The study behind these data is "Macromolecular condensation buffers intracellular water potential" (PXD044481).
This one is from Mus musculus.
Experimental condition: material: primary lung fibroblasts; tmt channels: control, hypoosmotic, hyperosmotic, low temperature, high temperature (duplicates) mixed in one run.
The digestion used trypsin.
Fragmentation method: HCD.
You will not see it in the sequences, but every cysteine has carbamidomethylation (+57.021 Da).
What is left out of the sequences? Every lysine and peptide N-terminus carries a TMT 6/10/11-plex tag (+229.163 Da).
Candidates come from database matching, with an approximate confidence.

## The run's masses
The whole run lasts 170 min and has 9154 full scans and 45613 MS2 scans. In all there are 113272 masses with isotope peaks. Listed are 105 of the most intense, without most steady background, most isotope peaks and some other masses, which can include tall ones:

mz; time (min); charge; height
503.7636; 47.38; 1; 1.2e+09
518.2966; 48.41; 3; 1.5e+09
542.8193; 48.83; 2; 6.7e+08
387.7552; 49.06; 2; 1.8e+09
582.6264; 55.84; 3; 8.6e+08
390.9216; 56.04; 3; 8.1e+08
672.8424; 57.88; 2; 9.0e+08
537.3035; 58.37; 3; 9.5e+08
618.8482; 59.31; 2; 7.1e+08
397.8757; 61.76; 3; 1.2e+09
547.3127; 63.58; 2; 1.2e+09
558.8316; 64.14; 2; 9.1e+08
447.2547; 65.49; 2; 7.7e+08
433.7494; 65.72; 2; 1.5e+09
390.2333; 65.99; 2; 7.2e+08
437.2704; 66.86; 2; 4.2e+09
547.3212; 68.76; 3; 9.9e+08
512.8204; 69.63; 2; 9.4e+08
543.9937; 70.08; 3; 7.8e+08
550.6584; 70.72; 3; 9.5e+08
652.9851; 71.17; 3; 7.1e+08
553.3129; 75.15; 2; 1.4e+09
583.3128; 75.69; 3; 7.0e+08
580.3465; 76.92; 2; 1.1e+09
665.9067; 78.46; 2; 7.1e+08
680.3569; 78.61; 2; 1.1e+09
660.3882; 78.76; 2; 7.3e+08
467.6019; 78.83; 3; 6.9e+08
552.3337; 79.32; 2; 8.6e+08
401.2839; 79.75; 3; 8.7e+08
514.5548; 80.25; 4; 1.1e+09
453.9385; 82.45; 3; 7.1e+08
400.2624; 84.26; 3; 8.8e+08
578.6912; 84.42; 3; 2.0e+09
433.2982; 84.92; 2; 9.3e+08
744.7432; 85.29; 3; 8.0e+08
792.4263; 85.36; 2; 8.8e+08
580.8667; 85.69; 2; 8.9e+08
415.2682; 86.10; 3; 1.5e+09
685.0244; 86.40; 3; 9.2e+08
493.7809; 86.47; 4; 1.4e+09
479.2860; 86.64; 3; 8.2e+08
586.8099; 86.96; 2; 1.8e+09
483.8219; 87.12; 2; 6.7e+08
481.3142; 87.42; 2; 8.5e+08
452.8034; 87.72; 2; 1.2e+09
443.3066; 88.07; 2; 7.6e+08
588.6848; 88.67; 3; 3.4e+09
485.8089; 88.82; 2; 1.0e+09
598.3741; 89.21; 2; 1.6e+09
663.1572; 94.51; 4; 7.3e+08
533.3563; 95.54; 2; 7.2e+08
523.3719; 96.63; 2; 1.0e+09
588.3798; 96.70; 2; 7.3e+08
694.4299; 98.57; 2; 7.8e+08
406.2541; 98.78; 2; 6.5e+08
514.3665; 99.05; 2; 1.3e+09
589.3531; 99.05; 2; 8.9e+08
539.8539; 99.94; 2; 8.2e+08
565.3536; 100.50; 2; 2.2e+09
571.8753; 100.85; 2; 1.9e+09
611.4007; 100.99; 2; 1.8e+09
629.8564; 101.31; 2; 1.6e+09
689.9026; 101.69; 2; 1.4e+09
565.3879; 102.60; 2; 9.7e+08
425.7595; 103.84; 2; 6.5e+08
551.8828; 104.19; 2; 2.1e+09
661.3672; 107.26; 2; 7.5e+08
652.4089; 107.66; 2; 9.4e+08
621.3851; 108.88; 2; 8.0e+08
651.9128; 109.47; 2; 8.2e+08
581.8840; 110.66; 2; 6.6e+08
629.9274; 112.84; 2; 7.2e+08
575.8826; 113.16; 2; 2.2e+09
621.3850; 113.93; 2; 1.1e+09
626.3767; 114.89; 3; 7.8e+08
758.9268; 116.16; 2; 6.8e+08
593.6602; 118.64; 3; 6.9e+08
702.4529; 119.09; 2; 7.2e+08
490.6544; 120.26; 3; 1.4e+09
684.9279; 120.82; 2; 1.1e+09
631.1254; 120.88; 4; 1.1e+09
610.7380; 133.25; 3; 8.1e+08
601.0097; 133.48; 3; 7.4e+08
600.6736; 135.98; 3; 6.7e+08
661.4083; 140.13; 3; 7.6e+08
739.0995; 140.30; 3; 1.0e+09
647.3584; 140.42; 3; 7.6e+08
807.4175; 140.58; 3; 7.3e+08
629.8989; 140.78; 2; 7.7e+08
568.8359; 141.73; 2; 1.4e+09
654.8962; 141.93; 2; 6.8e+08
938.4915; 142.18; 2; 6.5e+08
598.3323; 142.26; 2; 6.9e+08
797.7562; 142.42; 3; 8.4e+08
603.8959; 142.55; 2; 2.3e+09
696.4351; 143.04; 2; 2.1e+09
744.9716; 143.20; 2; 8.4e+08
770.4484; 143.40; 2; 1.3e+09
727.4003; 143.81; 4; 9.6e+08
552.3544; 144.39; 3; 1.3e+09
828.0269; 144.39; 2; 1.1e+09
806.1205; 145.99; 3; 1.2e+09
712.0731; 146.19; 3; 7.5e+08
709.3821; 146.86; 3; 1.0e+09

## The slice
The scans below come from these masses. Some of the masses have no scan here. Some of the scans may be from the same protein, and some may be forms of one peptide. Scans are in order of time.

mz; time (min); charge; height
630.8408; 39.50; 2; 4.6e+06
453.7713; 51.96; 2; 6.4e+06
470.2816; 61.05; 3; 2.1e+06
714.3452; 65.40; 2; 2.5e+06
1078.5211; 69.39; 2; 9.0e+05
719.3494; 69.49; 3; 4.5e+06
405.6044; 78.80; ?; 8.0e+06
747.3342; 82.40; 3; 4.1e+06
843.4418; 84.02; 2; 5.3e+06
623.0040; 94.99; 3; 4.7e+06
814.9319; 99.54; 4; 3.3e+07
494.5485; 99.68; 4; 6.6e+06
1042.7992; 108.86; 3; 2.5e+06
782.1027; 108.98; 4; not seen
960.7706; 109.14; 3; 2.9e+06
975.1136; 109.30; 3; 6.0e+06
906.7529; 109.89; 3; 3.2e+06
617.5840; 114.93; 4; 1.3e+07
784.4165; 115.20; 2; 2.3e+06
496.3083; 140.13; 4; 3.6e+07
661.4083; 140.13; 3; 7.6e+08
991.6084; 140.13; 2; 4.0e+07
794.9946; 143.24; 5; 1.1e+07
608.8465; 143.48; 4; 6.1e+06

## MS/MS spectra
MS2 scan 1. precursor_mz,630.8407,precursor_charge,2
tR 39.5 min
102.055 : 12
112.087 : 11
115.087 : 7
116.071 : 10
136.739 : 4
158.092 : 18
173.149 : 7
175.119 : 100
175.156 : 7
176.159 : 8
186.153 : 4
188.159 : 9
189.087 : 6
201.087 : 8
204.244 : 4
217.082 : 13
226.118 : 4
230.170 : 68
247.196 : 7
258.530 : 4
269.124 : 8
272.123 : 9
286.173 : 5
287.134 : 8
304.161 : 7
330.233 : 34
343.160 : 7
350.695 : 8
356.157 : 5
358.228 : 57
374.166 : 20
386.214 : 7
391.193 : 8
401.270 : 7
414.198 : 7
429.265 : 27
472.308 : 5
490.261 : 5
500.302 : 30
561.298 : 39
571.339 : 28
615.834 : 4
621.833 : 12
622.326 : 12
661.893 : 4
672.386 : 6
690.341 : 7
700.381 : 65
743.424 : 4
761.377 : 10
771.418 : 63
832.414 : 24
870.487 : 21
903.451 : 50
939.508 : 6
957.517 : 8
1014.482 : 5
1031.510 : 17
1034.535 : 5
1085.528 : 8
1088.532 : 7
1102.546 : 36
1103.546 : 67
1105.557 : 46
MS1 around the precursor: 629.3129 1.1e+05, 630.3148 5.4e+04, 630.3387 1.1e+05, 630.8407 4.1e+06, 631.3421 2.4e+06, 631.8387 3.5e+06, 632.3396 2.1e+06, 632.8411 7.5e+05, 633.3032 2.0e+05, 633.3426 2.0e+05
What each peak is: 175.119 (y1 +R), 304.161 (y2 +E), 391.193 (y3 +S), 490.261 (y4 +V), 561.298 (y5 +A), 690.341 (y6 +E), 761.377 (y7 +A), 832.414 (y8 +A), 903.451 (y9 +A), 358.228 (b1 +Q), 429.265 (b2 +A), 500.302 (b3 +A), 571.339 (b4 +A), 700.381 (b5 +E), 771.418 (b6 +A), 870.487 (b7 +V), 957.517 (b8 +S), 158.092 (y1-17), 287.134 (y2-17), 374.166 (y3-17), 939.508 (b8-18), 330.233 (a1), 401.270 (a2), 472.308 (a3), 672.386 (a5), 743.424 (a6), 621.833 (precursor-18(2+)), 622.326 (precursor-17(2+)), 189.087 (int. SE-28), 201.087 (int. AE), 217.082 (int. SE), 272.123 (int. AAE), 343.160 (int. AAAE), 102.055 (imm E), 112.087 (imm R-17), 230.170 (whole tag)
Best candidate: QAAAEAVSER - confident
Protein: Sarcolemmal membrane-associated protein (Slmap, Q3URD3)

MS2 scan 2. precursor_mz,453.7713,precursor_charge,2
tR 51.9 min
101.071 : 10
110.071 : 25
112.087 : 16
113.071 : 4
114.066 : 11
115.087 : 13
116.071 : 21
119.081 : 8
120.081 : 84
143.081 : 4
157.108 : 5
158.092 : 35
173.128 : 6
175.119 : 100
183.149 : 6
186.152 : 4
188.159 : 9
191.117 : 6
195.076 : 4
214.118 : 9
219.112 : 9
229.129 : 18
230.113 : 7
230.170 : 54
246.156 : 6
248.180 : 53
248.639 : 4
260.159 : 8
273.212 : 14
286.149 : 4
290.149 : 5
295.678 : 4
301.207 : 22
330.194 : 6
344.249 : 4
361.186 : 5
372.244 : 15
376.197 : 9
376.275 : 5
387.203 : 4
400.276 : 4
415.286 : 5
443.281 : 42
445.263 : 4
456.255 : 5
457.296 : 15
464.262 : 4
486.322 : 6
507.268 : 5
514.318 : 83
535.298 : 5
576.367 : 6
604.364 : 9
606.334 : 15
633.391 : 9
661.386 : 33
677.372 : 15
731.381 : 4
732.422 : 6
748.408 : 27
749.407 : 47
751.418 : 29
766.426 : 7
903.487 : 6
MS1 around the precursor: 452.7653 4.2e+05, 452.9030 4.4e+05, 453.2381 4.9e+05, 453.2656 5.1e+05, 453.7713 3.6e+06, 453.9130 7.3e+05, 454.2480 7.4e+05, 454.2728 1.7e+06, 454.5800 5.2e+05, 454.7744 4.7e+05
What each peak is: 175.119 (y1 +R), 246.156 (y2 +A), 464.262 (y4 +AF), 535.298 (y5 +A), 606.334 (y6 +A), 301.207 (b1 +A), 372.244 (b2 +A), 443.281 (b3 +A), 514.318 (b4 +A), 661.386 (b5 +F), 732.422 (b6 +A), 157.108 (y1-18), 158.092 (y1-17), 229.129 (y2-17), 376.197 (y3-17), 273.212 (a1), 344.249 (a2), 415.286 (a3), 486.322 (a4), 633.391 (a5), 115.087 (int. AA-28), 143.081 (int. AA), 191.117 (int. AF-28), 214.118 (int. AAA), 219.112 (int. AF), 290.149 (int. AAF), 361.186 (int. AAAF), 112.087 (imm R-17), 120.081 (imm F), 230.170 (whole tag)
Best candidate: AAAAFAR - confident
Protein: E3 ubiquitin-protein ligase TRIM56 (Trim56, Q80VI1)

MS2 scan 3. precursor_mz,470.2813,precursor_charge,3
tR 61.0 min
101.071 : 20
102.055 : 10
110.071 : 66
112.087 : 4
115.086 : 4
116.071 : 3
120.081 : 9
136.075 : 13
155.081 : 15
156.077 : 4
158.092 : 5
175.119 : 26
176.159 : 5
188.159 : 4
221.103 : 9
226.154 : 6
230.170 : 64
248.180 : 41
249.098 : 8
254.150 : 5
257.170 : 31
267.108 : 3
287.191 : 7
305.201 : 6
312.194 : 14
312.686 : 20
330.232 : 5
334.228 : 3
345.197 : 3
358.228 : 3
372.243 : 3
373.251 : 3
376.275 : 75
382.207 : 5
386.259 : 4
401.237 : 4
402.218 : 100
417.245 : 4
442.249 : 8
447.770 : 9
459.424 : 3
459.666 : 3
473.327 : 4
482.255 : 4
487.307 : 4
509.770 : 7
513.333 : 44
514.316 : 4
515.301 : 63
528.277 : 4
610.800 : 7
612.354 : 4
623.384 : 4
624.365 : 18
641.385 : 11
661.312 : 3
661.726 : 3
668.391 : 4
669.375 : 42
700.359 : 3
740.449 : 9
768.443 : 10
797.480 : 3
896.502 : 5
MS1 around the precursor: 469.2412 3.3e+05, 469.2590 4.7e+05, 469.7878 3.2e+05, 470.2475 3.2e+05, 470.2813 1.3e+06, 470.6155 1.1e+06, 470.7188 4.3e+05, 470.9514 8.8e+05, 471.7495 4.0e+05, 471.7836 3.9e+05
What each peak is: 376.275 (y1 +K), 513.333 (y2 +H), 257.170 (y2(2+)), 641.385 (y3 +Q), 797.480 (y5 +GV), 447.770 (y6(2+) +P), 287.191 (b1 +G), 402.218 (b2 +N[+0.9840]), 515.301 (b3 +L), 612.354 (b4 +P), 669.375 (b5 +G), 768.443 (b6 +V), 896.502 (b7 +Q), 623.384 (y3-18), 624.365 (y3-17), 312.686 (y3-17(2+)), 487.307 (a3), 740.449 (a6), 155.081 (int. PG), 254.150 (int. PGV), 382.207 (int. PGVQ), 101.071 (imm Q), 110.071 (imm H), 230.170 (whole tag)
Best candidate: GN[+0.9840]LPGVQHK - confident
Protein: Prolyl 4-hydroxylase subunit alpha-1 (P4ha1, Q60715)

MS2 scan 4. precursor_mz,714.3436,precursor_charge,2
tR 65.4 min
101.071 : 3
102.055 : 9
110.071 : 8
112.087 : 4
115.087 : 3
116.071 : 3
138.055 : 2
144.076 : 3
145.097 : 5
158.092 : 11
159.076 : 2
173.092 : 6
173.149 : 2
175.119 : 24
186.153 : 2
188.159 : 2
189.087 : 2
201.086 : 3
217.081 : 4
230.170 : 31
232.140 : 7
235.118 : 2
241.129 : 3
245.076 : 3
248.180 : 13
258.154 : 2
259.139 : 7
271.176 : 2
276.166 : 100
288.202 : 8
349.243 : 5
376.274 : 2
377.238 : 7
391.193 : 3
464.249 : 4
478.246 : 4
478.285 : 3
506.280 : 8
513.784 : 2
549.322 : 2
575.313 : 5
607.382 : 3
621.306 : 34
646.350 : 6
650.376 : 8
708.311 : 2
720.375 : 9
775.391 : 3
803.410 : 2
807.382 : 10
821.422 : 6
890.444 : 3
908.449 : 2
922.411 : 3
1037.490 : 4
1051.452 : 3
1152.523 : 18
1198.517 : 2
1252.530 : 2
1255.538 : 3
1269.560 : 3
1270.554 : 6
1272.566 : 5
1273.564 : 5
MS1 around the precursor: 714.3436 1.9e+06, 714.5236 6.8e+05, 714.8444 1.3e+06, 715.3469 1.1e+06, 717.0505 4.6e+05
What each peak is: 175.119 (y1 +R), 276.166 (y2 +T), 391.193 (y3 +D), 708.311 (y6 +TSE), 807.382 (y7 +V), 922.411 (y8 +D), 1051.452 (y9 +E), 377.238 (b1 +F), 506.280 (b2 +E), 621.306 (b3 +D), 720.375 (b4 +V), 821.422 (b5 +T), 908.449 (b6 +S), 1037.490 (b7 +E), 1152.523 (b8 +D), 158.092 (y1-17), 258.154 (y2-18), 259.139 (y2-17), 803.410 (b5-18), 890.444 (b6-18), 349.243 (a1), 478.285 (a2), 189.087 (int. TS), 217.081 (int. SE), 245.076 (int. ED), 102.055 (imm E), 112.087 (imm R-17), 230.170 (whole tag)
Best candidate: FEDVTSEDTR - confident
Protein: ATP-dependent RNA helicase DHX33 (Dhx33, Q80VY9)

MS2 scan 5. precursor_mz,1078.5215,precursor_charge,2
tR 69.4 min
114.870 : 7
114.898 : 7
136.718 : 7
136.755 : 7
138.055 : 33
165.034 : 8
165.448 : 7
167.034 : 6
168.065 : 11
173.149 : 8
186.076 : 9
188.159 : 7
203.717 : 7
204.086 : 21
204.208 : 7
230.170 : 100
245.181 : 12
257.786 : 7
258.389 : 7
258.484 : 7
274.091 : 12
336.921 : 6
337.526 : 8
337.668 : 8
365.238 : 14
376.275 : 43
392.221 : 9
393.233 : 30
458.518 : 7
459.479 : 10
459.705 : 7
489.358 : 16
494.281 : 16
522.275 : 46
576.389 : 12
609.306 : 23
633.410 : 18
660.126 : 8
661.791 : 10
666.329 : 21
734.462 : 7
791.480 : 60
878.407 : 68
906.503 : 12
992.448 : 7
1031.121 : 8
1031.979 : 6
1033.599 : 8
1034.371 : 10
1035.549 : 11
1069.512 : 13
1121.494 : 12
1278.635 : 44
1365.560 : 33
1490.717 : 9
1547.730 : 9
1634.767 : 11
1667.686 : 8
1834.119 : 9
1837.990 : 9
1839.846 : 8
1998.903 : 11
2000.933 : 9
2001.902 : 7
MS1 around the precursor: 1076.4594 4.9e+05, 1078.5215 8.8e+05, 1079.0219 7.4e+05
What each peak is: 376.275 (y1 +K), 489.358 (y2 +L), 576.389 (y3 +S), 633.410 (y4 +G), 734.462 (y5 +T), 791.480 (y6 +G), 906.503 (y7 +D), 1035.549 (y8 +E), 1278.635 (y11 +GGE), 1490.717 (y13 +PD), 1547.730 (y14 +G), 1634.767 (y15 +S), 393.233 (b1 +Y), 522.275 (b2 +E), 609.306 (b3 +S), 666.329 (b4 +G), 878.407 (b6 +PD), 992.448 (b8 +GG), 1121.494 (b9 +E), 1365.560 (b11 +ED), 1667.686 (b15), 365.238 (a1), 494.281 (a2), 1069.512 (precursor-18(2+)), 230.170 (whole tag)
Best candidate: YESGPDGGEEDGTGSLK - confident
Protein: Kinesin light chain (Klc1, Q7M6Z9)

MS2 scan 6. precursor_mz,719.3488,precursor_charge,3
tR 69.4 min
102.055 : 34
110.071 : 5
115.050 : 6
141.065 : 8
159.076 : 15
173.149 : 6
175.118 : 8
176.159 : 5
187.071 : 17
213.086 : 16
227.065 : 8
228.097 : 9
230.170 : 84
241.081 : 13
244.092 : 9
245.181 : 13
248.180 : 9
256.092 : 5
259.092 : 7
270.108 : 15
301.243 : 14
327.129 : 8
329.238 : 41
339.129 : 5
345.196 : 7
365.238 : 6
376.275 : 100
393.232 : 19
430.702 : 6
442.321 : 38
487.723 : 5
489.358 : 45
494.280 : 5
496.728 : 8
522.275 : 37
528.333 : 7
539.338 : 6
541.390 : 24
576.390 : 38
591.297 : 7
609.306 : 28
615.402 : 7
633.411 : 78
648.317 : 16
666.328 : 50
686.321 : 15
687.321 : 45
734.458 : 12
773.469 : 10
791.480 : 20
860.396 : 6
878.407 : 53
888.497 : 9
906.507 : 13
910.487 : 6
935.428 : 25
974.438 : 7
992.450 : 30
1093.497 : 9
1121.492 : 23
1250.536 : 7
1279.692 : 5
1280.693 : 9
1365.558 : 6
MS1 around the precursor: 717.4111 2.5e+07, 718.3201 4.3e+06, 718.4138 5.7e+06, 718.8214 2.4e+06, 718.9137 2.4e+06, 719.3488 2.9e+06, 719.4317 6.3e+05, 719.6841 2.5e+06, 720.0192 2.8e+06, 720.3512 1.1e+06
The same neutral mass as scan 5, in a different charge state and at about the same time. Recurring here: scan 5's b11, y1, y2, y3, y4, y5, y6 and y7.
What each peak is: 376.275 (y1 +K), 489.358 (y2 +L), 245.181 (y2(2+)), 576.390 (y3 +S), 633.411 (y4 +G), 734.458 (y5 +T), 791.480 (y6 +G), 906.507 (y7 +D), 393.232 (b1 +Y), 522.275 (b2 +E), 609.306 (b3 +S), 666.328 (b4 +G), 878.407 (b6 +PD), 935.428 (b7 +G), 992.450 (b8 +G), 1121.492 (b9 +E), 1250.536 (b10 +E), 1365.558 (b11 +D), 615.402 (y4-18), 773.469 (y6-18), 888.497 (y7-18), 591.297 (b3-18), 648.317 (b4-18), 860.396 (b6-18), 974.438 (b8-18), 365.238 (a1), 494.280 (a2), 1093.497 (a9), 115.050 (int. GG), 141.065 (int. GT-18), 159.076 (int. GT), 187.071 (int. GE), 213.086 (int. PD), 241.081 (int. EE-18), 244.092 (int. GGE), 259.092 (int. EE), 270.108 (int. GPD), 327.129 (int. GPDG), 102.055 (imm E), 230.170 (whole tag)
Best candidate: YESGPDGGEEDGTGSLK - confident
Protein: Kinesin light chain (Klc1, Q7M6Z9)

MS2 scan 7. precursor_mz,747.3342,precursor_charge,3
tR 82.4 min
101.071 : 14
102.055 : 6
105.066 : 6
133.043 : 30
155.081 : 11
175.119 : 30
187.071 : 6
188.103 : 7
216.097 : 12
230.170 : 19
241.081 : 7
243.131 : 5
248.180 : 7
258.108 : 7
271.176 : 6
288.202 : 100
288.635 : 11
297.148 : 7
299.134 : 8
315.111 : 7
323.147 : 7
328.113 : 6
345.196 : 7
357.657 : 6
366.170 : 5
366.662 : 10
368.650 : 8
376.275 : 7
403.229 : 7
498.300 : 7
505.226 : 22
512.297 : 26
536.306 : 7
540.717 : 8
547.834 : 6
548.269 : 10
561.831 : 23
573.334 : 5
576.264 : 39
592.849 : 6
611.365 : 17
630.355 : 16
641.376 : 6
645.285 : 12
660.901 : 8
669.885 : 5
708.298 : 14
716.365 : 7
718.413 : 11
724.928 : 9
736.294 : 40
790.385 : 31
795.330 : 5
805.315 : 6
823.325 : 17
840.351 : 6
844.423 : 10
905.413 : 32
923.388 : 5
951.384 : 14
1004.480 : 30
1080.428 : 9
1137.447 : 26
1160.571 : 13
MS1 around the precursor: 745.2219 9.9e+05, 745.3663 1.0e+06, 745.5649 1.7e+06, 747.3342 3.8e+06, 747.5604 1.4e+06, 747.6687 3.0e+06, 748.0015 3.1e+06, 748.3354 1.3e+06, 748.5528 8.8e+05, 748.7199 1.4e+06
What each peak is: 175.119 (y1 +R), 288.202 (y2 +L), 403.229 (y3 +D), 573.334 (y5 +GI), 630.355 (y6 +G), 790.385 (y7 +C), 905.413 (y8 +D), 1004.480 (y9 +V), 1160.571 (y11 +GV), 345.196 (b1 +D), 505.226 (b2 +C), 576.264 (b3 +A), 736.294 (b4 +C), 823.325 (b5 +S), 951.384 (b6 +Q), 1080.428 (b7 +E), 1137.447 (b8 +G), 271.176 (y2-17), 498.300 (y4-18), 805.315 (b5-18), 548.269 (a3), 708.298 (a4), 795.330 (a5), 923.388 (a6), 187.071 (int. EG), 188.103 (int. SQ-28), 216.097 (int. SQ), 258.108 (int. QE), 101.071 (imm Q), 102.055 (imm E), 133.043 (imm C(cam)), 230.170 (whole tag)
Best candidate: DCACSQEGVVDCGGIDLR - confident
Protein: Podocan (Podn, Q7TQ62)

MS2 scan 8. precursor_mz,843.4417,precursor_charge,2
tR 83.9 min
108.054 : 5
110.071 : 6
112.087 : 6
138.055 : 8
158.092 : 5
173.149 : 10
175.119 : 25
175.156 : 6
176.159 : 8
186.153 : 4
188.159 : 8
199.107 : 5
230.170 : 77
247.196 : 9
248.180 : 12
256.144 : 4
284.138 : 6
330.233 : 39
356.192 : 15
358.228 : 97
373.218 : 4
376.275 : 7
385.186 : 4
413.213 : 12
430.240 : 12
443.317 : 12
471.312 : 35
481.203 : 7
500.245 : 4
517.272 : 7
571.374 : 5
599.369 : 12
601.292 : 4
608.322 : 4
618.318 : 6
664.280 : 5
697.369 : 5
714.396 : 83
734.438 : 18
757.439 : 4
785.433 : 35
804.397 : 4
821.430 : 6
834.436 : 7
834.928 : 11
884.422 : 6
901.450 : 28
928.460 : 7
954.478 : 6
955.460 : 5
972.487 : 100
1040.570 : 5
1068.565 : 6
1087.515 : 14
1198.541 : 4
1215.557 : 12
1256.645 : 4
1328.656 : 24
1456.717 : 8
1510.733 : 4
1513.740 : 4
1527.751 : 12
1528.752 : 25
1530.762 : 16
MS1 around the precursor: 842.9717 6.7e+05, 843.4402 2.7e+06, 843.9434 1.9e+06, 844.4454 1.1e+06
What each peak is: 175.119 (y1 +R), 373.218 (y3 +PT), 430.240 (y4 +G), 517.272 (y5 +S), 618.318 (y6 +T), 804.397 (y7 +W), 901.450 (y8 +P), 972.487 (y9 +A), 1087.515 (y10 +D), 1328.656 (y12 +LQ), 358.228 (b1 +Q), 471.312 (b2 +L), 599.369 (b3 +Q), 714.396 (b4 +D), 785.433 (b5 +A), 1068.565 (b7 +PW), 1256.645 (b9 +TS), 158.092 (y1-17), 356.192 (y3-17), 413.213 (y4-17), 500.245 (y5-17), 601.292 (y6-17), 884.422 (y8-17), 954.478 (y9-18), 955.460 (y9-17), 1198.541 (y11-17), 697.369 (b4-17), 330.233 (a1), 443.317 (a2), 571.374 (a3), 757.439 (a5), 1040.570 (a7), 834.436 (precursor-18(2+)), 834.928 (precursor-17(2+)), 199.107 (int. PT), 256.144 (int. PW-28), 284.138 (int. PW), 385.186 (int. PWT), 112.087 (imm R-17), 230.170 (whole tag)
Best candidate: QLQDAPWTSGPTR - confident
Protein: E3 ubiquitin-protein ligase TRIM56 (Trim56, Q80VI1)

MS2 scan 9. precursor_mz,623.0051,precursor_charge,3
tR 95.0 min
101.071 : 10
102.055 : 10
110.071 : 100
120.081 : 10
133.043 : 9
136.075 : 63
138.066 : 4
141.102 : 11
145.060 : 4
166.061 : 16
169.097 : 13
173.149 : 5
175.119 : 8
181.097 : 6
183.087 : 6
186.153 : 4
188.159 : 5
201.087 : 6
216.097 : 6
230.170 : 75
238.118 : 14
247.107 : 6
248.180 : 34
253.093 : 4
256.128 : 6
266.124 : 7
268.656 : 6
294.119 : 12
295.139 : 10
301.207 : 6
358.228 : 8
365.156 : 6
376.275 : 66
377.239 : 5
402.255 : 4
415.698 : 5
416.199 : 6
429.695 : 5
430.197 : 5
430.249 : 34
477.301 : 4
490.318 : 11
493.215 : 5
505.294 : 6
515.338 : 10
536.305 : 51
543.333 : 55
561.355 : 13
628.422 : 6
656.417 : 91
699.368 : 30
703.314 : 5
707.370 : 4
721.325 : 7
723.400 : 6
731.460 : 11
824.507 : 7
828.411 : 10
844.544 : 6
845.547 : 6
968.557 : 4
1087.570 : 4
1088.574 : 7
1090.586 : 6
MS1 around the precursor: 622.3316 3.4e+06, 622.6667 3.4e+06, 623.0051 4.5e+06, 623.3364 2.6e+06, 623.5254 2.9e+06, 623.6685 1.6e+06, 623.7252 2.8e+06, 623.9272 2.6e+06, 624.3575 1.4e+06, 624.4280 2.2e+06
What each peak is: 376.275 (y1 +K), 536.305 (y2 +C), 268.656 (y2(2+)), 699.368 (y3 +Y), 828.411 (y4 +E), 301.207 (b1 +A), 430.249 (b2 +E), 543.333 (b3 +I), 656.417 (b4 +L), 824.507 (b6 +PA), 968.557 (b8 +SG), 402.255 (a2), 515.338 (a3), 628.422 (a4), 141.102 (int. PA-28), 145.060 (int. SG), 169.097 (int. PA), 201.087 (int. AE), 216.097 (int. ASG), 238.118 (int. PAS-18), 256.128 (int. PAS), 102.055 (imm E), 133.043 (imm C(cam)), 136.075 (imm Y), 230.170 (whole tag)
Best candidate: AEILPASGAEYCK - confident
Protein: Trafficking protein particle complex subunit 10 (Trappc10, Q3TLI0)

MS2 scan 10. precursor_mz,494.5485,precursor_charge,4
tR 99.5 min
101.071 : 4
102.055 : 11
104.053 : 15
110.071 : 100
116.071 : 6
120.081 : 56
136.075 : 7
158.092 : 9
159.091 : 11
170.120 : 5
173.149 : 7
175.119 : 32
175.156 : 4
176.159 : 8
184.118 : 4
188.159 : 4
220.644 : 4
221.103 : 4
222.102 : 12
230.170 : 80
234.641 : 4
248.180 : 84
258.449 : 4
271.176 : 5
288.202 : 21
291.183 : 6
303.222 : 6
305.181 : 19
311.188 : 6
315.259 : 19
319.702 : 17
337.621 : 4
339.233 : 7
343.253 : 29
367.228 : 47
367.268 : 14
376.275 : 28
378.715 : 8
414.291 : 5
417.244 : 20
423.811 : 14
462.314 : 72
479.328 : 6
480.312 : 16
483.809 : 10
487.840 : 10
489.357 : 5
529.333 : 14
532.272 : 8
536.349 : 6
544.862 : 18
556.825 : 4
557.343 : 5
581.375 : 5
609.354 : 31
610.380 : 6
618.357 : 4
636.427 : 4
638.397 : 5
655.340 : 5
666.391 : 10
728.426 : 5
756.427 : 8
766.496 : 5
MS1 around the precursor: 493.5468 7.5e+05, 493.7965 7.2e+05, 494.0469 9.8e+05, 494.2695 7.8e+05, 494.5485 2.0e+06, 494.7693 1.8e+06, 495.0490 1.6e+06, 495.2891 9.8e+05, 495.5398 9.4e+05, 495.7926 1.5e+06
What each peak is: 376.275 (y1 +K), 367.268 (y2(2+) +K), 423.811 (y3(2+) +L), 487.840 (y4(2+) +Q), 544.862 (y5(2+) +N), 610.380 (y6(2+) +M), 367.228 (b1 +H), 184.118 (b1(2+)), 480.312 (b2 +L), 609.354 (b3 +E), 305.181 (b3(2+)), 756.427 (b4 +F), 378.715 (b4(2+)), 479.328 (y4-17(2+)), 536.349 (y5-17(2+)), 339.233 (a1), 728.426 (a4), 101.071 (imm Q), 102.055 (imm E), 104.053 (imm M), 110.071 (imm H), 120.081 (imm F), 230.170 (whole tag)
Best candidate: HLEFMNQLKK - confident
Protein: Kinesin light chain (Klc1, Q7M6Z9)

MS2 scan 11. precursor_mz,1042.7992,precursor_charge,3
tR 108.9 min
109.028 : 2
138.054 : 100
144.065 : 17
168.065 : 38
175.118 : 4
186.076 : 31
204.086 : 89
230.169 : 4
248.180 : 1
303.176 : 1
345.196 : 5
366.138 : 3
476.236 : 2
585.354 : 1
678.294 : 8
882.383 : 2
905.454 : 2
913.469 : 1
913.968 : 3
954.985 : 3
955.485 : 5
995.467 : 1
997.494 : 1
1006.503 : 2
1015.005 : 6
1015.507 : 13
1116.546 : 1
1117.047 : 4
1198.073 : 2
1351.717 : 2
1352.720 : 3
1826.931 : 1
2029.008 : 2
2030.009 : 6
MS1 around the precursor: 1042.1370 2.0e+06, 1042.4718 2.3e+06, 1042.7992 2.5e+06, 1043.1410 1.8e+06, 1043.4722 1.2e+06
What each peak is: 175.118 (y1 +R), 303.176 (y2 +Q), 345.196 (b1 +D), 476.236 (b2 +M), 678.294 (b4 +SD), 882.383 (b6 +GF), 995.467 (b7 +I), 138.054 (HexNAc fragment), 144.065 (HexNAc fragment), 168.065 (HexNAc-2H2O), 186.076 (HexNAc-H2O), 204.086 (HexNAc), 366.138 (HexHexNAc), 913.469 (Y0(2+)), 1015.005 (Y1(2+)), 1116.546 (Y2(2+)), 2029.008 (Y1), 230.169 (whole tag), 1015.507 (Y1(2+)+i), 2030.009 (Y1+i)
Best candidate: DMSDGFISNLTIQR carrying about 1298 Da of N-glycan of unsettled composition, taking the precursor as the M+2 isotope peak - probable
Protein: Prolyl 4-hydroxylase subunit alpha-1 (P4ha1, Q60715)

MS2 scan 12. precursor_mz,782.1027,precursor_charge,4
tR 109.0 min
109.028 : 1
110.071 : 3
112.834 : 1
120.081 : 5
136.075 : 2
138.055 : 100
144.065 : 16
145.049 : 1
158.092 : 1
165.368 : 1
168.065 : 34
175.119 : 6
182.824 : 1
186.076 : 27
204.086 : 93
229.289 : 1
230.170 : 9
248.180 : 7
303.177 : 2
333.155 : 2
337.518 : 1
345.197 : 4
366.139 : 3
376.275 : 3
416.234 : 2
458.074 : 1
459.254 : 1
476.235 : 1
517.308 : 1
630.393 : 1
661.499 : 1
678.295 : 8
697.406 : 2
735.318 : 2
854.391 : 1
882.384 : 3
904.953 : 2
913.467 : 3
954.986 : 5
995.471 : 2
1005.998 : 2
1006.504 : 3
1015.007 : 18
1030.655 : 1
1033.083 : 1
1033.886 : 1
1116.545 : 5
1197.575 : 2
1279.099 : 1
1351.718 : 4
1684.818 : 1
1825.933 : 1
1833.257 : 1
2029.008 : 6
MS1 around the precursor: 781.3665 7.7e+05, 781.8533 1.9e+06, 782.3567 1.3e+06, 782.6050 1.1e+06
What each peak is: 175.119 (y1 +R), 303.177 (y2 +Q), 517.308 (y4 +TI), 630.393 (y5 +L), 416.234 (y7(2+) +SN), 345.197 (b1 +D), 476.235 (b2 +M), 678.295 (b4 +SD), 735.318 (b5 +G), 882.384 (b6 +F), 995.471 (b7 +I), 158.092 (y1-17), 854.391 (a6), 138.055 (HexNAc fragment), 144.065 (HexNAc fragment), 168.065 (HexNAc-2H2O), 186.076 (HexNAc-H2O), 204.086 (HexNAc), 366.139 (HexHexNAc), 913.467 (Y0(2+)), 1015.007 (Y1(2+)), 1116.545 (Y2(2+)), 1197.575 (Y3(2+)), 1825.933 (Y0), 2029.008 (Y1), 120.081 (imm F), 230.170 (whole tag)
Best candidate: DMSDGFISN[+1298.4760]LTIQR selected as M+1 - probable
Protein: Prolyl 4-hydroxylase subunit alpha-1 (P4ha1, Q60715)

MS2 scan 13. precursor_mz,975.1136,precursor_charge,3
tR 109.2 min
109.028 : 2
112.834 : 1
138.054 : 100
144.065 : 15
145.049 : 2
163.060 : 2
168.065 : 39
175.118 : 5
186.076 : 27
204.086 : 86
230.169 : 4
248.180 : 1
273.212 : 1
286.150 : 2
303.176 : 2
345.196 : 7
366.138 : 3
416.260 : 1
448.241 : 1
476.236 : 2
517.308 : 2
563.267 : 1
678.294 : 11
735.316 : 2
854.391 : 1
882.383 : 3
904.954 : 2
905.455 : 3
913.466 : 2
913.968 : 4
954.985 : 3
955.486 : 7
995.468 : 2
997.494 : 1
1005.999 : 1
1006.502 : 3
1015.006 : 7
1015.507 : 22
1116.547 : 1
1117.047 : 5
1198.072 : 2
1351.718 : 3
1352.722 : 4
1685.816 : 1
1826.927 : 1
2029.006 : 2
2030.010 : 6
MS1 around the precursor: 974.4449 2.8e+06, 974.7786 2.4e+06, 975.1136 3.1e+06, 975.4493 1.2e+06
What each peak is: 175.118 (y1 +R), 303.176 (y2 +Q), 416.260 (y3 +I), 517.308 (y4 +T), 345.196 (b1 +D), 476.236 (b2 +M), 563.267 (b3 +S), 678.294 (b4 +D), 735.316 (b5 +G), 882.383 (b6 +F), 995.468 (b7 +I), 286.150 (y2-17), 448.241 (a2), 854.391 (a6), 138.054 (HexNAc fragment), 144.065 (HexNAc fragment), 168.065 (HexNAc-2H2O), 186.076 (HexNAc-H2O), 204.086 (HexNAc), 366.138 (HexHexNAc), 913.466 (Y0(2+)), 1015.006 (Y1(2+)), 1116.547 (Y2(2+)), 2029.006 (Y1), 230.169 (whole tag), 913.968 (Y0(2+)+i), 1015.507 (Y1(2+)+i), 1117.047 (Y2(2+)+i), 2030.010 (Y1+i)
Best candidate: DMSDGFISN[+1095.3966]LTIQR selected as M+2 - probable
Protein: Prolyl 4-hydroxylase subunit alpha-1 (P4ha1, Q60715)

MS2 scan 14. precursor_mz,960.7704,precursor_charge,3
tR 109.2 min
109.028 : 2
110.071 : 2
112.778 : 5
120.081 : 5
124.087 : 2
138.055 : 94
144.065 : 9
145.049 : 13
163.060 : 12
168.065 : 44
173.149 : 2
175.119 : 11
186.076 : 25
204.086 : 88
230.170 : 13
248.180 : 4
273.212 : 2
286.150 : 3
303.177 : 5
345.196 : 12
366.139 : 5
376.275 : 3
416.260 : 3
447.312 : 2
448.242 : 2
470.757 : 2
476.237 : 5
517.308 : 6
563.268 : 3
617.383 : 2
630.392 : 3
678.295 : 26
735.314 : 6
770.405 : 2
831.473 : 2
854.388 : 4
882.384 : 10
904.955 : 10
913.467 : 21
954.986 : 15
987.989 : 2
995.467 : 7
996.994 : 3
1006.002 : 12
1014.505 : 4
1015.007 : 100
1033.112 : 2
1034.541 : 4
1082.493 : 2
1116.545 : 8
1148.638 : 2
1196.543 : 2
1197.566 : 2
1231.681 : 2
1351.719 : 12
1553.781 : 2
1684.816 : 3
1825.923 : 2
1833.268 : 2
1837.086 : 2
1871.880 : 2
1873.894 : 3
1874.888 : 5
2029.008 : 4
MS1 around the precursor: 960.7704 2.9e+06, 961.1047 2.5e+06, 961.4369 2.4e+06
What each peak is: 175.119 (y1 +R), 303.177 (y2 +Q), 416.260 (y3 +I), 517.308 (y4 +T), 630.392 (y5 +L), 831.473 (y7 +SN), 1148.638 (y10 +GFI), 345.196 (b1 +D), 476.237 (b2 +M), 563.268 (b3 +S), 678.295 (b4 +D), 735.314 (b5 +G), 882.384 (b6 +F), 995.467 (b7 +I), 1082.493 (b8 +S), 1196.543 (b9 +N), 286.150 (y2-17), 448.242 (a2), 854.388 (a6), 138.055 (HexNAc fragment), 144.065 (HexNAc fragment), 168.065 (HexNAc-2H2O), 186.076 (HexNAc-H2O), 204.086 (HexNAc), 366.139 (HexHexNAc), 913.467 (Y0(2+)), 1015.007 (Y1(2+)), 1116.545 (Y2(2+)), 1197.566 (Y3(2+)), 1825.923 (Y0), 2029.008 (Y1), 120.081 (imm F), 230.170 (whole tag)
Best candidate: DMSDGFISN[+1054.3700]LTIQR - probable
Protein: Prolyl 4-hydroxylase subunit alpha-1 (P4ha1, Q60715)

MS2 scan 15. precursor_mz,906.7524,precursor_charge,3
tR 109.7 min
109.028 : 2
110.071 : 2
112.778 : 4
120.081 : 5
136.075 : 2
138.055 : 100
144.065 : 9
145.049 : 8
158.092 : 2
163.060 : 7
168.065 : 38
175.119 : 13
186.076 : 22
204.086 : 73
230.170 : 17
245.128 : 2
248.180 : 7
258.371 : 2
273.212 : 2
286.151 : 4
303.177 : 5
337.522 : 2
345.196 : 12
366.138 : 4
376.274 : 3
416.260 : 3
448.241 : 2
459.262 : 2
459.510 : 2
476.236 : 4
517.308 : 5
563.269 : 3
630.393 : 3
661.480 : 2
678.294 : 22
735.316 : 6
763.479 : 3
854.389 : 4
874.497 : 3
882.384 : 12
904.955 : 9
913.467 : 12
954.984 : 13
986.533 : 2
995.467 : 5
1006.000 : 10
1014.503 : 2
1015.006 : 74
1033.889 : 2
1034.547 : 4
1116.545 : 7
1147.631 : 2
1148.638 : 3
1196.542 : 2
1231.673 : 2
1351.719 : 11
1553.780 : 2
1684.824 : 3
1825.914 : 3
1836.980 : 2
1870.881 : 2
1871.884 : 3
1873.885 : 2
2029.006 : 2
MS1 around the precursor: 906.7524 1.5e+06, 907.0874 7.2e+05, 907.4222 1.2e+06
What each peak is: 175.119 (y1 +R), 303.177 (y2 +Q), 416.260 (y3 +I), 517.308 (y4 +T), 630.393 (y5 +L), 1148.638 (y10), 345.196 (b1 +D), 476.236 (b2 +M), 563.269 (b3 +S), 678.294 (b4 +D), 735.316 (b5 +G), 882.384 (b6 +F), 995.467 (b7 +I), 1196.542 (b9 +SN), 158.092 (y1-17), 286.151 (y2-17), 448.241 (a2), 854.389 (a6), 138.055 (HexNAc fragment), 144.065 (HexNAc fragment), 168.065 (HexNAc-2H2O), 186.076 (HexNAc-H2O), 204.086 (HexNAc), 366.138 (HexHexNAc), 913.467 (Y0(2+)), 1015.006 (Y1(2+)), 1116.545 (Y2(2+)), 1825.914 (Y0), 2029.006 (Y1), 120.081 (imm F), 230.170 (whole tag)
Best candidate: DMSDGFISN[+892.3172]LTIQR - probable
Protein: Prolyl 4-hydroxylase subunit alpha-1 (P4ha1, Q60715)

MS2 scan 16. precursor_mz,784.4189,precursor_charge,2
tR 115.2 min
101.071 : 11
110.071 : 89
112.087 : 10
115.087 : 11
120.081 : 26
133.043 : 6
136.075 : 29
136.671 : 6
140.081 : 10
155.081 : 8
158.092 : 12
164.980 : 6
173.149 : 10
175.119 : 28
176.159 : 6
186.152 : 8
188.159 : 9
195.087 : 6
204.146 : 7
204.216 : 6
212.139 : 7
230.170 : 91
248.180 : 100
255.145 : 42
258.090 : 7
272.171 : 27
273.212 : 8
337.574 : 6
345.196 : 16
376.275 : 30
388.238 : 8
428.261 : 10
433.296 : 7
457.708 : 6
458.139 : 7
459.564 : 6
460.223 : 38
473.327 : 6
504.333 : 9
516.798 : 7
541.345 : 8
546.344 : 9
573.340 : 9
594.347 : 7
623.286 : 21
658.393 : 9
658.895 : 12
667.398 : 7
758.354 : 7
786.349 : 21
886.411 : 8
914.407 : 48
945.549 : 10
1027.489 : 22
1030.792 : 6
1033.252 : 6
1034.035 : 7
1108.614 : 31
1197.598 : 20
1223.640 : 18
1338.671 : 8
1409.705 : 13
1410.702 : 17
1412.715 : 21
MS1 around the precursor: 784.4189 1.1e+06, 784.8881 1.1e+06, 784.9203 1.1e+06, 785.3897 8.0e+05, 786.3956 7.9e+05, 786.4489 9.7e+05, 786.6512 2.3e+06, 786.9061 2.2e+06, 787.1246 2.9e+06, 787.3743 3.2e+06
What each peak is: 175.119 (y1 +R), 272.171 (y2 +P), 428.261 (y4 +GV), 541.345 (y5 +L), 945.549 (y8 +YQI), 1108.614 (y9 +Y), 1223.640 (y10 +D), 345.196 (b1 +D), 460.223 (b2 +D), 623.286 (b3 +Y), 786.349 (b4 +Y), 914.407 (b5 +Q), 1027.489 (b6 +I), 1197.598 (b8 +LG), 158.092 (y1-17), 255.145 (y2-17), 758.354 (a4), 886.411 (a5), 101.071 (imm Q), 112.087 (imm R-17), 136.075 (imm Y), 230.170 (whole tag)
Best candidate: DDYYQILGVPR - confident
Protein: DnaJ homolog subfamily A member 3, mitochondrial (Dnaja3, Q99M87)

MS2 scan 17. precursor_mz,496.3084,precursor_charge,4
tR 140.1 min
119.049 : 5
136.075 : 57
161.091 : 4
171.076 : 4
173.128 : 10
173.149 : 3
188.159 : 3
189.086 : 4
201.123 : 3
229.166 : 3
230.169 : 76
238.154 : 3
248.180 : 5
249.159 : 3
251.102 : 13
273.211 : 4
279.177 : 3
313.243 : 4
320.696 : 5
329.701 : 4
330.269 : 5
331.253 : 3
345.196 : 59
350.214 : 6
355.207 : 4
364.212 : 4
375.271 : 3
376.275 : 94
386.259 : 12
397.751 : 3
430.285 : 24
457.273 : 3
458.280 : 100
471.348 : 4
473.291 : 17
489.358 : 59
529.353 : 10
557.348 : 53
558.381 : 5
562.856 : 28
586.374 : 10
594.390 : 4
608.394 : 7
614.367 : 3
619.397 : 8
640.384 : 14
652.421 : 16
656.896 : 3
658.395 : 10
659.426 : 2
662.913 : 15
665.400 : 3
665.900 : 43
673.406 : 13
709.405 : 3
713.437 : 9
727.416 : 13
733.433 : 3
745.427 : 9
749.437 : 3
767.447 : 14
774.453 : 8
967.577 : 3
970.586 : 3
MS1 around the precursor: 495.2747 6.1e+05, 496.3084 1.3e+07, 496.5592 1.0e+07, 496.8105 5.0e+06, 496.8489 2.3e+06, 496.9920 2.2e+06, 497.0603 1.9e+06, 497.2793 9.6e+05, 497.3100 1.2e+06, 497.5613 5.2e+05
What each peak is: 376.275 (y1 +K), 489.358 (y2 +I), 652.421 (y3 +Y), 767.447 (y4 +D), 562.856 (y5(2+) +K), 619.397 (y6(2+) +L), 662.913 (y7(2+) +S), 713.437 (y8(2+) +T), 345.196 (b1 +D), 458.280 (b2 +L), 557.348 (b3 +V), 658.395 (b4 +T), 745.427 (b5 +S), 665.900 (b8(2+) +LKD), 471.348 (y2-18), 749.437 (y4-18), 640.384 (b4-18), 727.416 (b5-18), 656.896 (b8-18(2+)), 430.285 (a2), 529.353 (a3), 161.091 (int. TS-28), 171.076 (int. TS-18), 173.128 (int. VT-28), 189.086 (int. TS), 201.123 (int. VT), 473.291 (int. KD), 558.381 (int. SLK), 586.374 (int. LKD), 659.426 (int. TSLK), 673.406 (int. SLKD), 136.075 (imm Y), 230.169 (whole tag)
Best candidate: DLVTSLKDYIK - confident
Protein: Prolyl 4-hydroxylase subunit alpha-1 (P4ha1, Q60715)

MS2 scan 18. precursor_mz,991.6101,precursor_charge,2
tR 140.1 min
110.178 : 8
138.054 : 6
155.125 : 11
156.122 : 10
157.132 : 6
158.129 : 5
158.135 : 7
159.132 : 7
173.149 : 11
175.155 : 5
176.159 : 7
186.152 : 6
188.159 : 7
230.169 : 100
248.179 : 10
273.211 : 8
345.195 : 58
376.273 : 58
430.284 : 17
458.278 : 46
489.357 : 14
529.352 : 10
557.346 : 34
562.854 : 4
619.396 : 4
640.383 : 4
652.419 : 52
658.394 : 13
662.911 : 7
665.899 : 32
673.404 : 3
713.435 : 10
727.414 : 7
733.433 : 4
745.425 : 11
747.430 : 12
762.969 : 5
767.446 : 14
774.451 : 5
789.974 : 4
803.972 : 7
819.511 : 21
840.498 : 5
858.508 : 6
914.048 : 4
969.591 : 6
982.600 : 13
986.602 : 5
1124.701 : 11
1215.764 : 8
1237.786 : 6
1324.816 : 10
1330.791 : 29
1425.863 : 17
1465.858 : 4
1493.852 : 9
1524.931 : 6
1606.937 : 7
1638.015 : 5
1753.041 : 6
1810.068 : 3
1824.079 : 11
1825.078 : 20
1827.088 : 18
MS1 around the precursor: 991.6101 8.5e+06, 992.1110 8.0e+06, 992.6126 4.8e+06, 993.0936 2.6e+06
The same neutral mass as scan 17, in a different charge state and at about the same time. The peaks in common include scan 17's y1, y2, y3, y4, y5(2+), y6(2+), y7(2+) and y8(2+).
What each peak is: 376.273 (y1 +K), 489.357 (y2 +I), 652.419 (y3 +Y), 767.446 (y4 +D), 1124.701 (y5 +K), 562.854 (y5(2+)), 1237.786 (y6 +L), 619.396 (y6(2+)), 1324.816 (y7 +S), 662.911 (y7(2+)), 1425.863 (y8 +T), 713.435 (y8(2+)), 1524.931 (y9 +V), 762.969 (y9(2+)), 1638.015 (y10 +L), 819.511 (y10(2+)), 345.195 (b1 +D), 458.278 (b2 +L), 557.346 (b3 +V), 658.394 (b4 +T), 745.425 (b5 +S), 858.508 (b6 +L), 1215.764 (b7 +K), 1330.791 (b8 +D), 665.899 (b8(2+)), 1493.852 (b9 +Y), 747.430 (b9(2+)), 1606.937 (b10 +I), 803.972 (b10(2+)), 640.383 (b4-18), 727.414 (b5-18), 840.498 (b6-18), 430.284 (a2), 529.352 (a3), 1465.858 (a9), 982.600 (precursor-18(2+)), 673.404 (int. SLKD), 230.169 (whole tag)
Best candidate: DLVTSLKDYIK - confident
Protein: Prolyl 4-hydroxylase subunit alpha-1 (P4ha1, Q60715)

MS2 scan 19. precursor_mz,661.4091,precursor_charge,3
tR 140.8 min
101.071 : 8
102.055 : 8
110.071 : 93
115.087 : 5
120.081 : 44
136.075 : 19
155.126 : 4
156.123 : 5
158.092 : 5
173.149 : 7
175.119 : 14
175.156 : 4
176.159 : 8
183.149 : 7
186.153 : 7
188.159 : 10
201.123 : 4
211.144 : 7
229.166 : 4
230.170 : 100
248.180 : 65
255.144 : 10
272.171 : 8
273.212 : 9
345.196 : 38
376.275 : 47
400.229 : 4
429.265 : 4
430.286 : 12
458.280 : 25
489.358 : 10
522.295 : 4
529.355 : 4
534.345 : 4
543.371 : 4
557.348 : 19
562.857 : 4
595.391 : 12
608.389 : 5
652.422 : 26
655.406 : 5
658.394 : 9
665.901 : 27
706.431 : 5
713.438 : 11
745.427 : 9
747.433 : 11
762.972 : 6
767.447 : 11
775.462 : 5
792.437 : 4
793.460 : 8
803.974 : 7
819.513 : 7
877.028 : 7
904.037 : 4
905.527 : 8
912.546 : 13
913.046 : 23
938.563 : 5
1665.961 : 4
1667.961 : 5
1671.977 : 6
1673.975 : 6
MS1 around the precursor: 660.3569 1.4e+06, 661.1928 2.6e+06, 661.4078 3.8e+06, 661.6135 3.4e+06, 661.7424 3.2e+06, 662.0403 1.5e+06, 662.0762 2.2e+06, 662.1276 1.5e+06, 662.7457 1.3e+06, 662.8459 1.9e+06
Same neutral mass as scan 18, in a different charge state. Shared peaks include scan 18's y1, y2, y3, y4, y5(2+), y8(2+), y9(2+) and y10(2+).
What each peak is: 376.275 (y1 +K), 489.358 (y2 +I), 652.422 (y3 +Y), 767.447 (y4 +D), 562.857 (y5(2+) +K), 713.438 (y8(2+) +TSL), 762.972 (y9(2+) +V), 819.513 (y10(2+) +L), 345.196 (b1 +D), 458.280 (b2 +L), 557.348 (b3 +V), 658.394 (b4 +T), 745.427 (b5 +S), 608.389 (b7(2+) +LK), 665.901 (b8(2+) +D), 747.433 (b9(2+) +Y), 803.974 (b10(2+) +I), 430.286 (a2), 529.355 (a3), 655.406 (precursor-18(3+)), 136.075 (imm Y), 230.170 (whole tag)
Best candidate: DLVTSLKDYIK - confident
Protein: Prolyl 4-hydroxylase subunit alpha-1 (P4ha1, Q60715)

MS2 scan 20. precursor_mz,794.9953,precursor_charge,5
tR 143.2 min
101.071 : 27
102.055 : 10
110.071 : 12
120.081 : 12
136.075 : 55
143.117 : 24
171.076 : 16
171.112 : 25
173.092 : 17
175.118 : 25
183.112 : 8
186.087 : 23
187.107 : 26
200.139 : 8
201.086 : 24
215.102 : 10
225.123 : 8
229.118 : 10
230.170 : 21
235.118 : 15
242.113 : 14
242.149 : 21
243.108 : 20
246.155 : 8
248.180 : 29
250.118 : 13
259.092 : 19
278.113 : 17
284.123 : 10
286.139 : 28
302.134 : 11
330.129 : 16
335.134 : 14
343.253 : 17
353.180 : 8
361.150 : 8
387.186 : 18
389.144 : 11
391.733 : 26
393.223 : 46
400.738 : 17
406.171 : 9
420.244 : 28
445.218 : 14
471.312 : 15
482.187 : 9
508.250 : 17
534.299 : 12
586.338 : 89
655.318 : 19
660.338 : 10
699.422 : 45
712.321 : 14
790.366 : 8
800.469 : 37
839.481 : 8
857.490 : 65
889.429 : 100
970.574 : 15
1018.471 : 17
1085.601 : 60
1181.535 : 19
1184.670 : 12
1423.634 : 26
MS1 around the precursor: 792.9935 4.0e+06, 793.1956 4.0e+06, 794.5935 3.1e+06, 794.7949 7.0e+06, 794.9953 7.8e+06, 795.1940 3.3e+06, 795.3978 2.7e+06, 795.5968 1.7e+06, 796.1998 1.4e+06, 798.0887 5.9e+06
What each peak is: 175.118 (y1 +R), 246.155 (y2 +A), 393.223 (y3 +F), 508.250 (y4 +D), 655.318 (y5 +F), 889.429 (y7 +PH), 445.218 (y7(2+)), 1018.471 (y8 +E), 1181.535 (y9 +Y), 1423.634 (y12 +GGQ), 712.321 (y12(2+)), 790.366 (y14(2+) +GV), 343.253 (b1 +I), 471.312 (b2 +Q), 586.338 (b3 +D), 699.422 (b4 +L), 800.469 (b5 +T), 857.490 (b6 +G), 970.574 (b7 +L), 1085.601 (b8 +D), 1184.670 (b9 +V), 839.481 (b6-18), 143.117 (int. GL-28), 171.112 (int. GL), 173.092 (int. TA), 186.087 (int. AN), 187.107 (int. VS), 201.086 (int. AE), 215.102 (int. DV), 229.118 (int. DL), 235.118 (int. PH), 242.149 (int. LQ), 243.108 (int. GGQ), 250.118 (int. NY-28), 259.092 (int. EE), 278.113 (int. NY), 284.123 (int. DVS-18), 286.139 (int. GLD), 302.134 (int. DVS), 330.129 (int. AEE), 335.134 (int. NYG), 387.186 (int. DLTG), 406.171 (int. ANYG), 101.071 (imm Q), 102.055 (imm E), 110.071 (imm H), 120.081 (imm F), 136.075 (imm Y), 230.170 (whole tag)
Best candidate: IQDLTGLDVSTAEELQVANYGVGGQYEPHFDFAR selected as M+2 - probable
Protein: Prolyl 4-hydroxylase subunit alpha-1 (P4ha1, Q60715)

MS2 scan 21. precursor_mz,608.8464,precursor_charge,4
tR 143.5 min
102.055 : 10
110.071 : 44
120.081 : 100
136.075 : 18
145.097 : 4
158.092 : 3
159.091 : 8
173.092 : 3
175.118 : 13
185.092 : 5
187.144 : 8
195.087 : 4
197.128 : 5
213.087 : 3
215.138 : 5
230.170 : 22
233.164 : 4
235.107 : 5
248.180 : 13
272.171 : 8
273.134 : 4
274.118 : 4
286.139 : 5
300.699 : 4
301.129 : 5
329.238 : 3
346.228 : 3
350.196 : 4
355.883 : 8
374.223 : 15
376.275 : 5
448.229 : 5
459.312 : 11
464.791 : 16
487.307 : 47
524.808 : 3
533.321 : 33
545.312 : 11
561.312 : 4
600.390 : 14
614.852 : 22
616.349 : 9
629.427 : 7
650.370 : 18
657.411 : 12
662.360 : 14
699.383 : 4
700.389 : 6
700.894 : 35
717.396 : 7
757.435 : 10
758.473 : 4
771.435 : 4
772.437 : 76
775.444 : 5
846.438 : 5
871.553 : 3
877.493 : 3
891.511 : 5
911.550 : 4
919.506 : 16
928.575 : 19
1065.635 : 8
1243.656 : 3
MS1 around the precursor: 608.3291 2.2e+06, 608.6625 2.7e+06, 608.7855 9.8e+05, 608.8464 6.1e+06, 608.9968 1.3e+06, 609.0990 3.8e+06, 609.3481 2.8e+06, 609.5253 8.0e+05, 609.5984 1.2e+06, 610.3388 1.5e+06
What each peak is: 175.118 (y1 +R), 272.171 (y2 +P), 629.427 (y3 +K), 758.473 (y4 +E), 871.553 (y5 +L), 928.575 (y6 +G), 464.791 (y6(2+)), 1065.635 (y7 +H), 533.321 (y7(2+)), 355.883 (y7(3+)), 614.852 (y8(2+) +Y), 650.370 (y9(2+) +A), 700.894 (y10(2+) +T), 757.435 (y11(2+) +L), 374.223 (b2 +GS), 487.307 (b3 +L), 600.390 (b4 +L), 657.411 (b5 +G), 772.437 (b6 +D), 919.506 (b7 +F), 158.092 (y1-17), 911.550 (y6-17), 524.808 (y7-17(2+)), 346.228 (a2), 459.312 (a3), 891.511 (a7), 145.097 (int. TA-28), 173.092 (int. TA), 187.144 (int. LT-28), 195.087 (int. HG), 197.128 (int. LT-18), 215.138 (int. LT), 235.107 (int. AY), 273.134 (int. YH-28), 286.139 (int. LGD), 301.129 (int. YH), 102.055 (imm E), 110.071 (imm H), 120.081 (imm F), 136.075 (imm Y), 230.170 (whole tag)
Best candidate: GSLLGDFLTAYHGLEKPR - confident
Protein: E3 ubiquitin-protein ligase TRIM56 (Trim56, Q80VI1)
Apparently also in the isolation window: VTDATETTITISWR/3 at m/z 608.33, with 448.229 (y3), 545.312 (b3), 561.312 (y4), 616.349 (b4), 662.360 (y5), 717.396 (b5), 775.444 (y6), 846.438 (b6)

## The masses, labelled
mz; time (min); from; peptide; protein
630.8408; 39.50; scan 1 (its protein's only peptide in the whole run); QAAAEAVSER; Slmap (rests on one peptide)
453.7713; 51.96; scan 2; AAAAFAR; Trim56
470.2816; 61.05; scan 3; GN[+0.9840]LPGVQHK; P4ha1
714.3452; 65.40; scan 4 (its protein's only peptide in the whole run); FEDVTSEDTR; Dhx33 (rests on one peptide)
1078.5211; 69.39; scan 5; YESGPDGGEEDGTGSLK; Klc1
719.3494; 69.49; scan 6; YESGPDGGEEDGTGSLK; Klc1
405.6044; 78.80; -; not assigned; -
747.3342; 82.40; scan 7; DCACSQEGVVDCGGIDLR; Podn
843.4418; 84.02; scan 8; QLQDAPWTSGPTR; Trim56
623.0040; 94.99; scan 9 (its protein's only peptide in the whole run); AEILPASGAEYCK; Trappc10 (rests on one peptide)
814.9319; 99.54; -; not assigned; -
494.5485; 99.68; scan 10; HLEFMNQLKK; Klc1
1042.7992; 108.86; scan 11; DMSDGFISNLTIQR carrying about 1298 Da of N-glycan of unsettled composition, taking the precursor as the M+2 isotope peak; P4ha1
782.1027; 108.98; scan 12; DMSDGFISN[+1298.4760]LTIQR selected as M+1; P4ha1
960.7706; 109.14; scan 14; DMSDGFISN[+1054.3700]LTIQR; P4ha1
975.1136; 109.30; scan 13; DMSDGFISN[+1095.3966]LTIQR selected as M+2; P4ha1
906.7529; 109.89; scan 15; DMSDGFISN[+892.3172]LTIQR; P4ha1
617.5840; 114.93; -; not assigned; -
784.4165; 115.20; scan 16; DDYYQILGVPR; Dnaja3
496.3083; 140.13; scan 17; DLVTSLKDYIK; P4ha1
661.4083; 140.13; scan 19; DLVTSLKDYIK; P4ha1
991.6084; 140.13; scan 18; DLVTSLKDYIK; P4ha1
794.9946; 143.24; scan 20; IQDLTGLDVSTAEELQVANYGVGGQYEPHFDFAR selected as M+2; P4ha1
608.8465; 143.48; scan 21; GSLLGDFLTAYHGLEKPR; Trim56

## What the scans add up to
- Scans 2, 8 and 21: 3 peptides of E3 ubiquitin-protein ligase TRIM56 (Trim56, Q80VI1). These scans cover residues 304-310, 334-346 and 688-705 of its 734 residues.
- Scans 3, 11, 12, 13, 14, 15, 17, 18, 19 and 20: 4 peptides of Prolyl 4-hydroxylase subunit alpha-1 (P4ha1, Q60715). These scans cover residues 37-47, 105-118, 151-159 and 401-434 of its 534 residues.
- Scans 5, 6 and 10: 2 peptides of Kinesin light chain (Klc1, Q7M6Z9). These scans cover residues 147-156 and 531-547 of its 606 residues.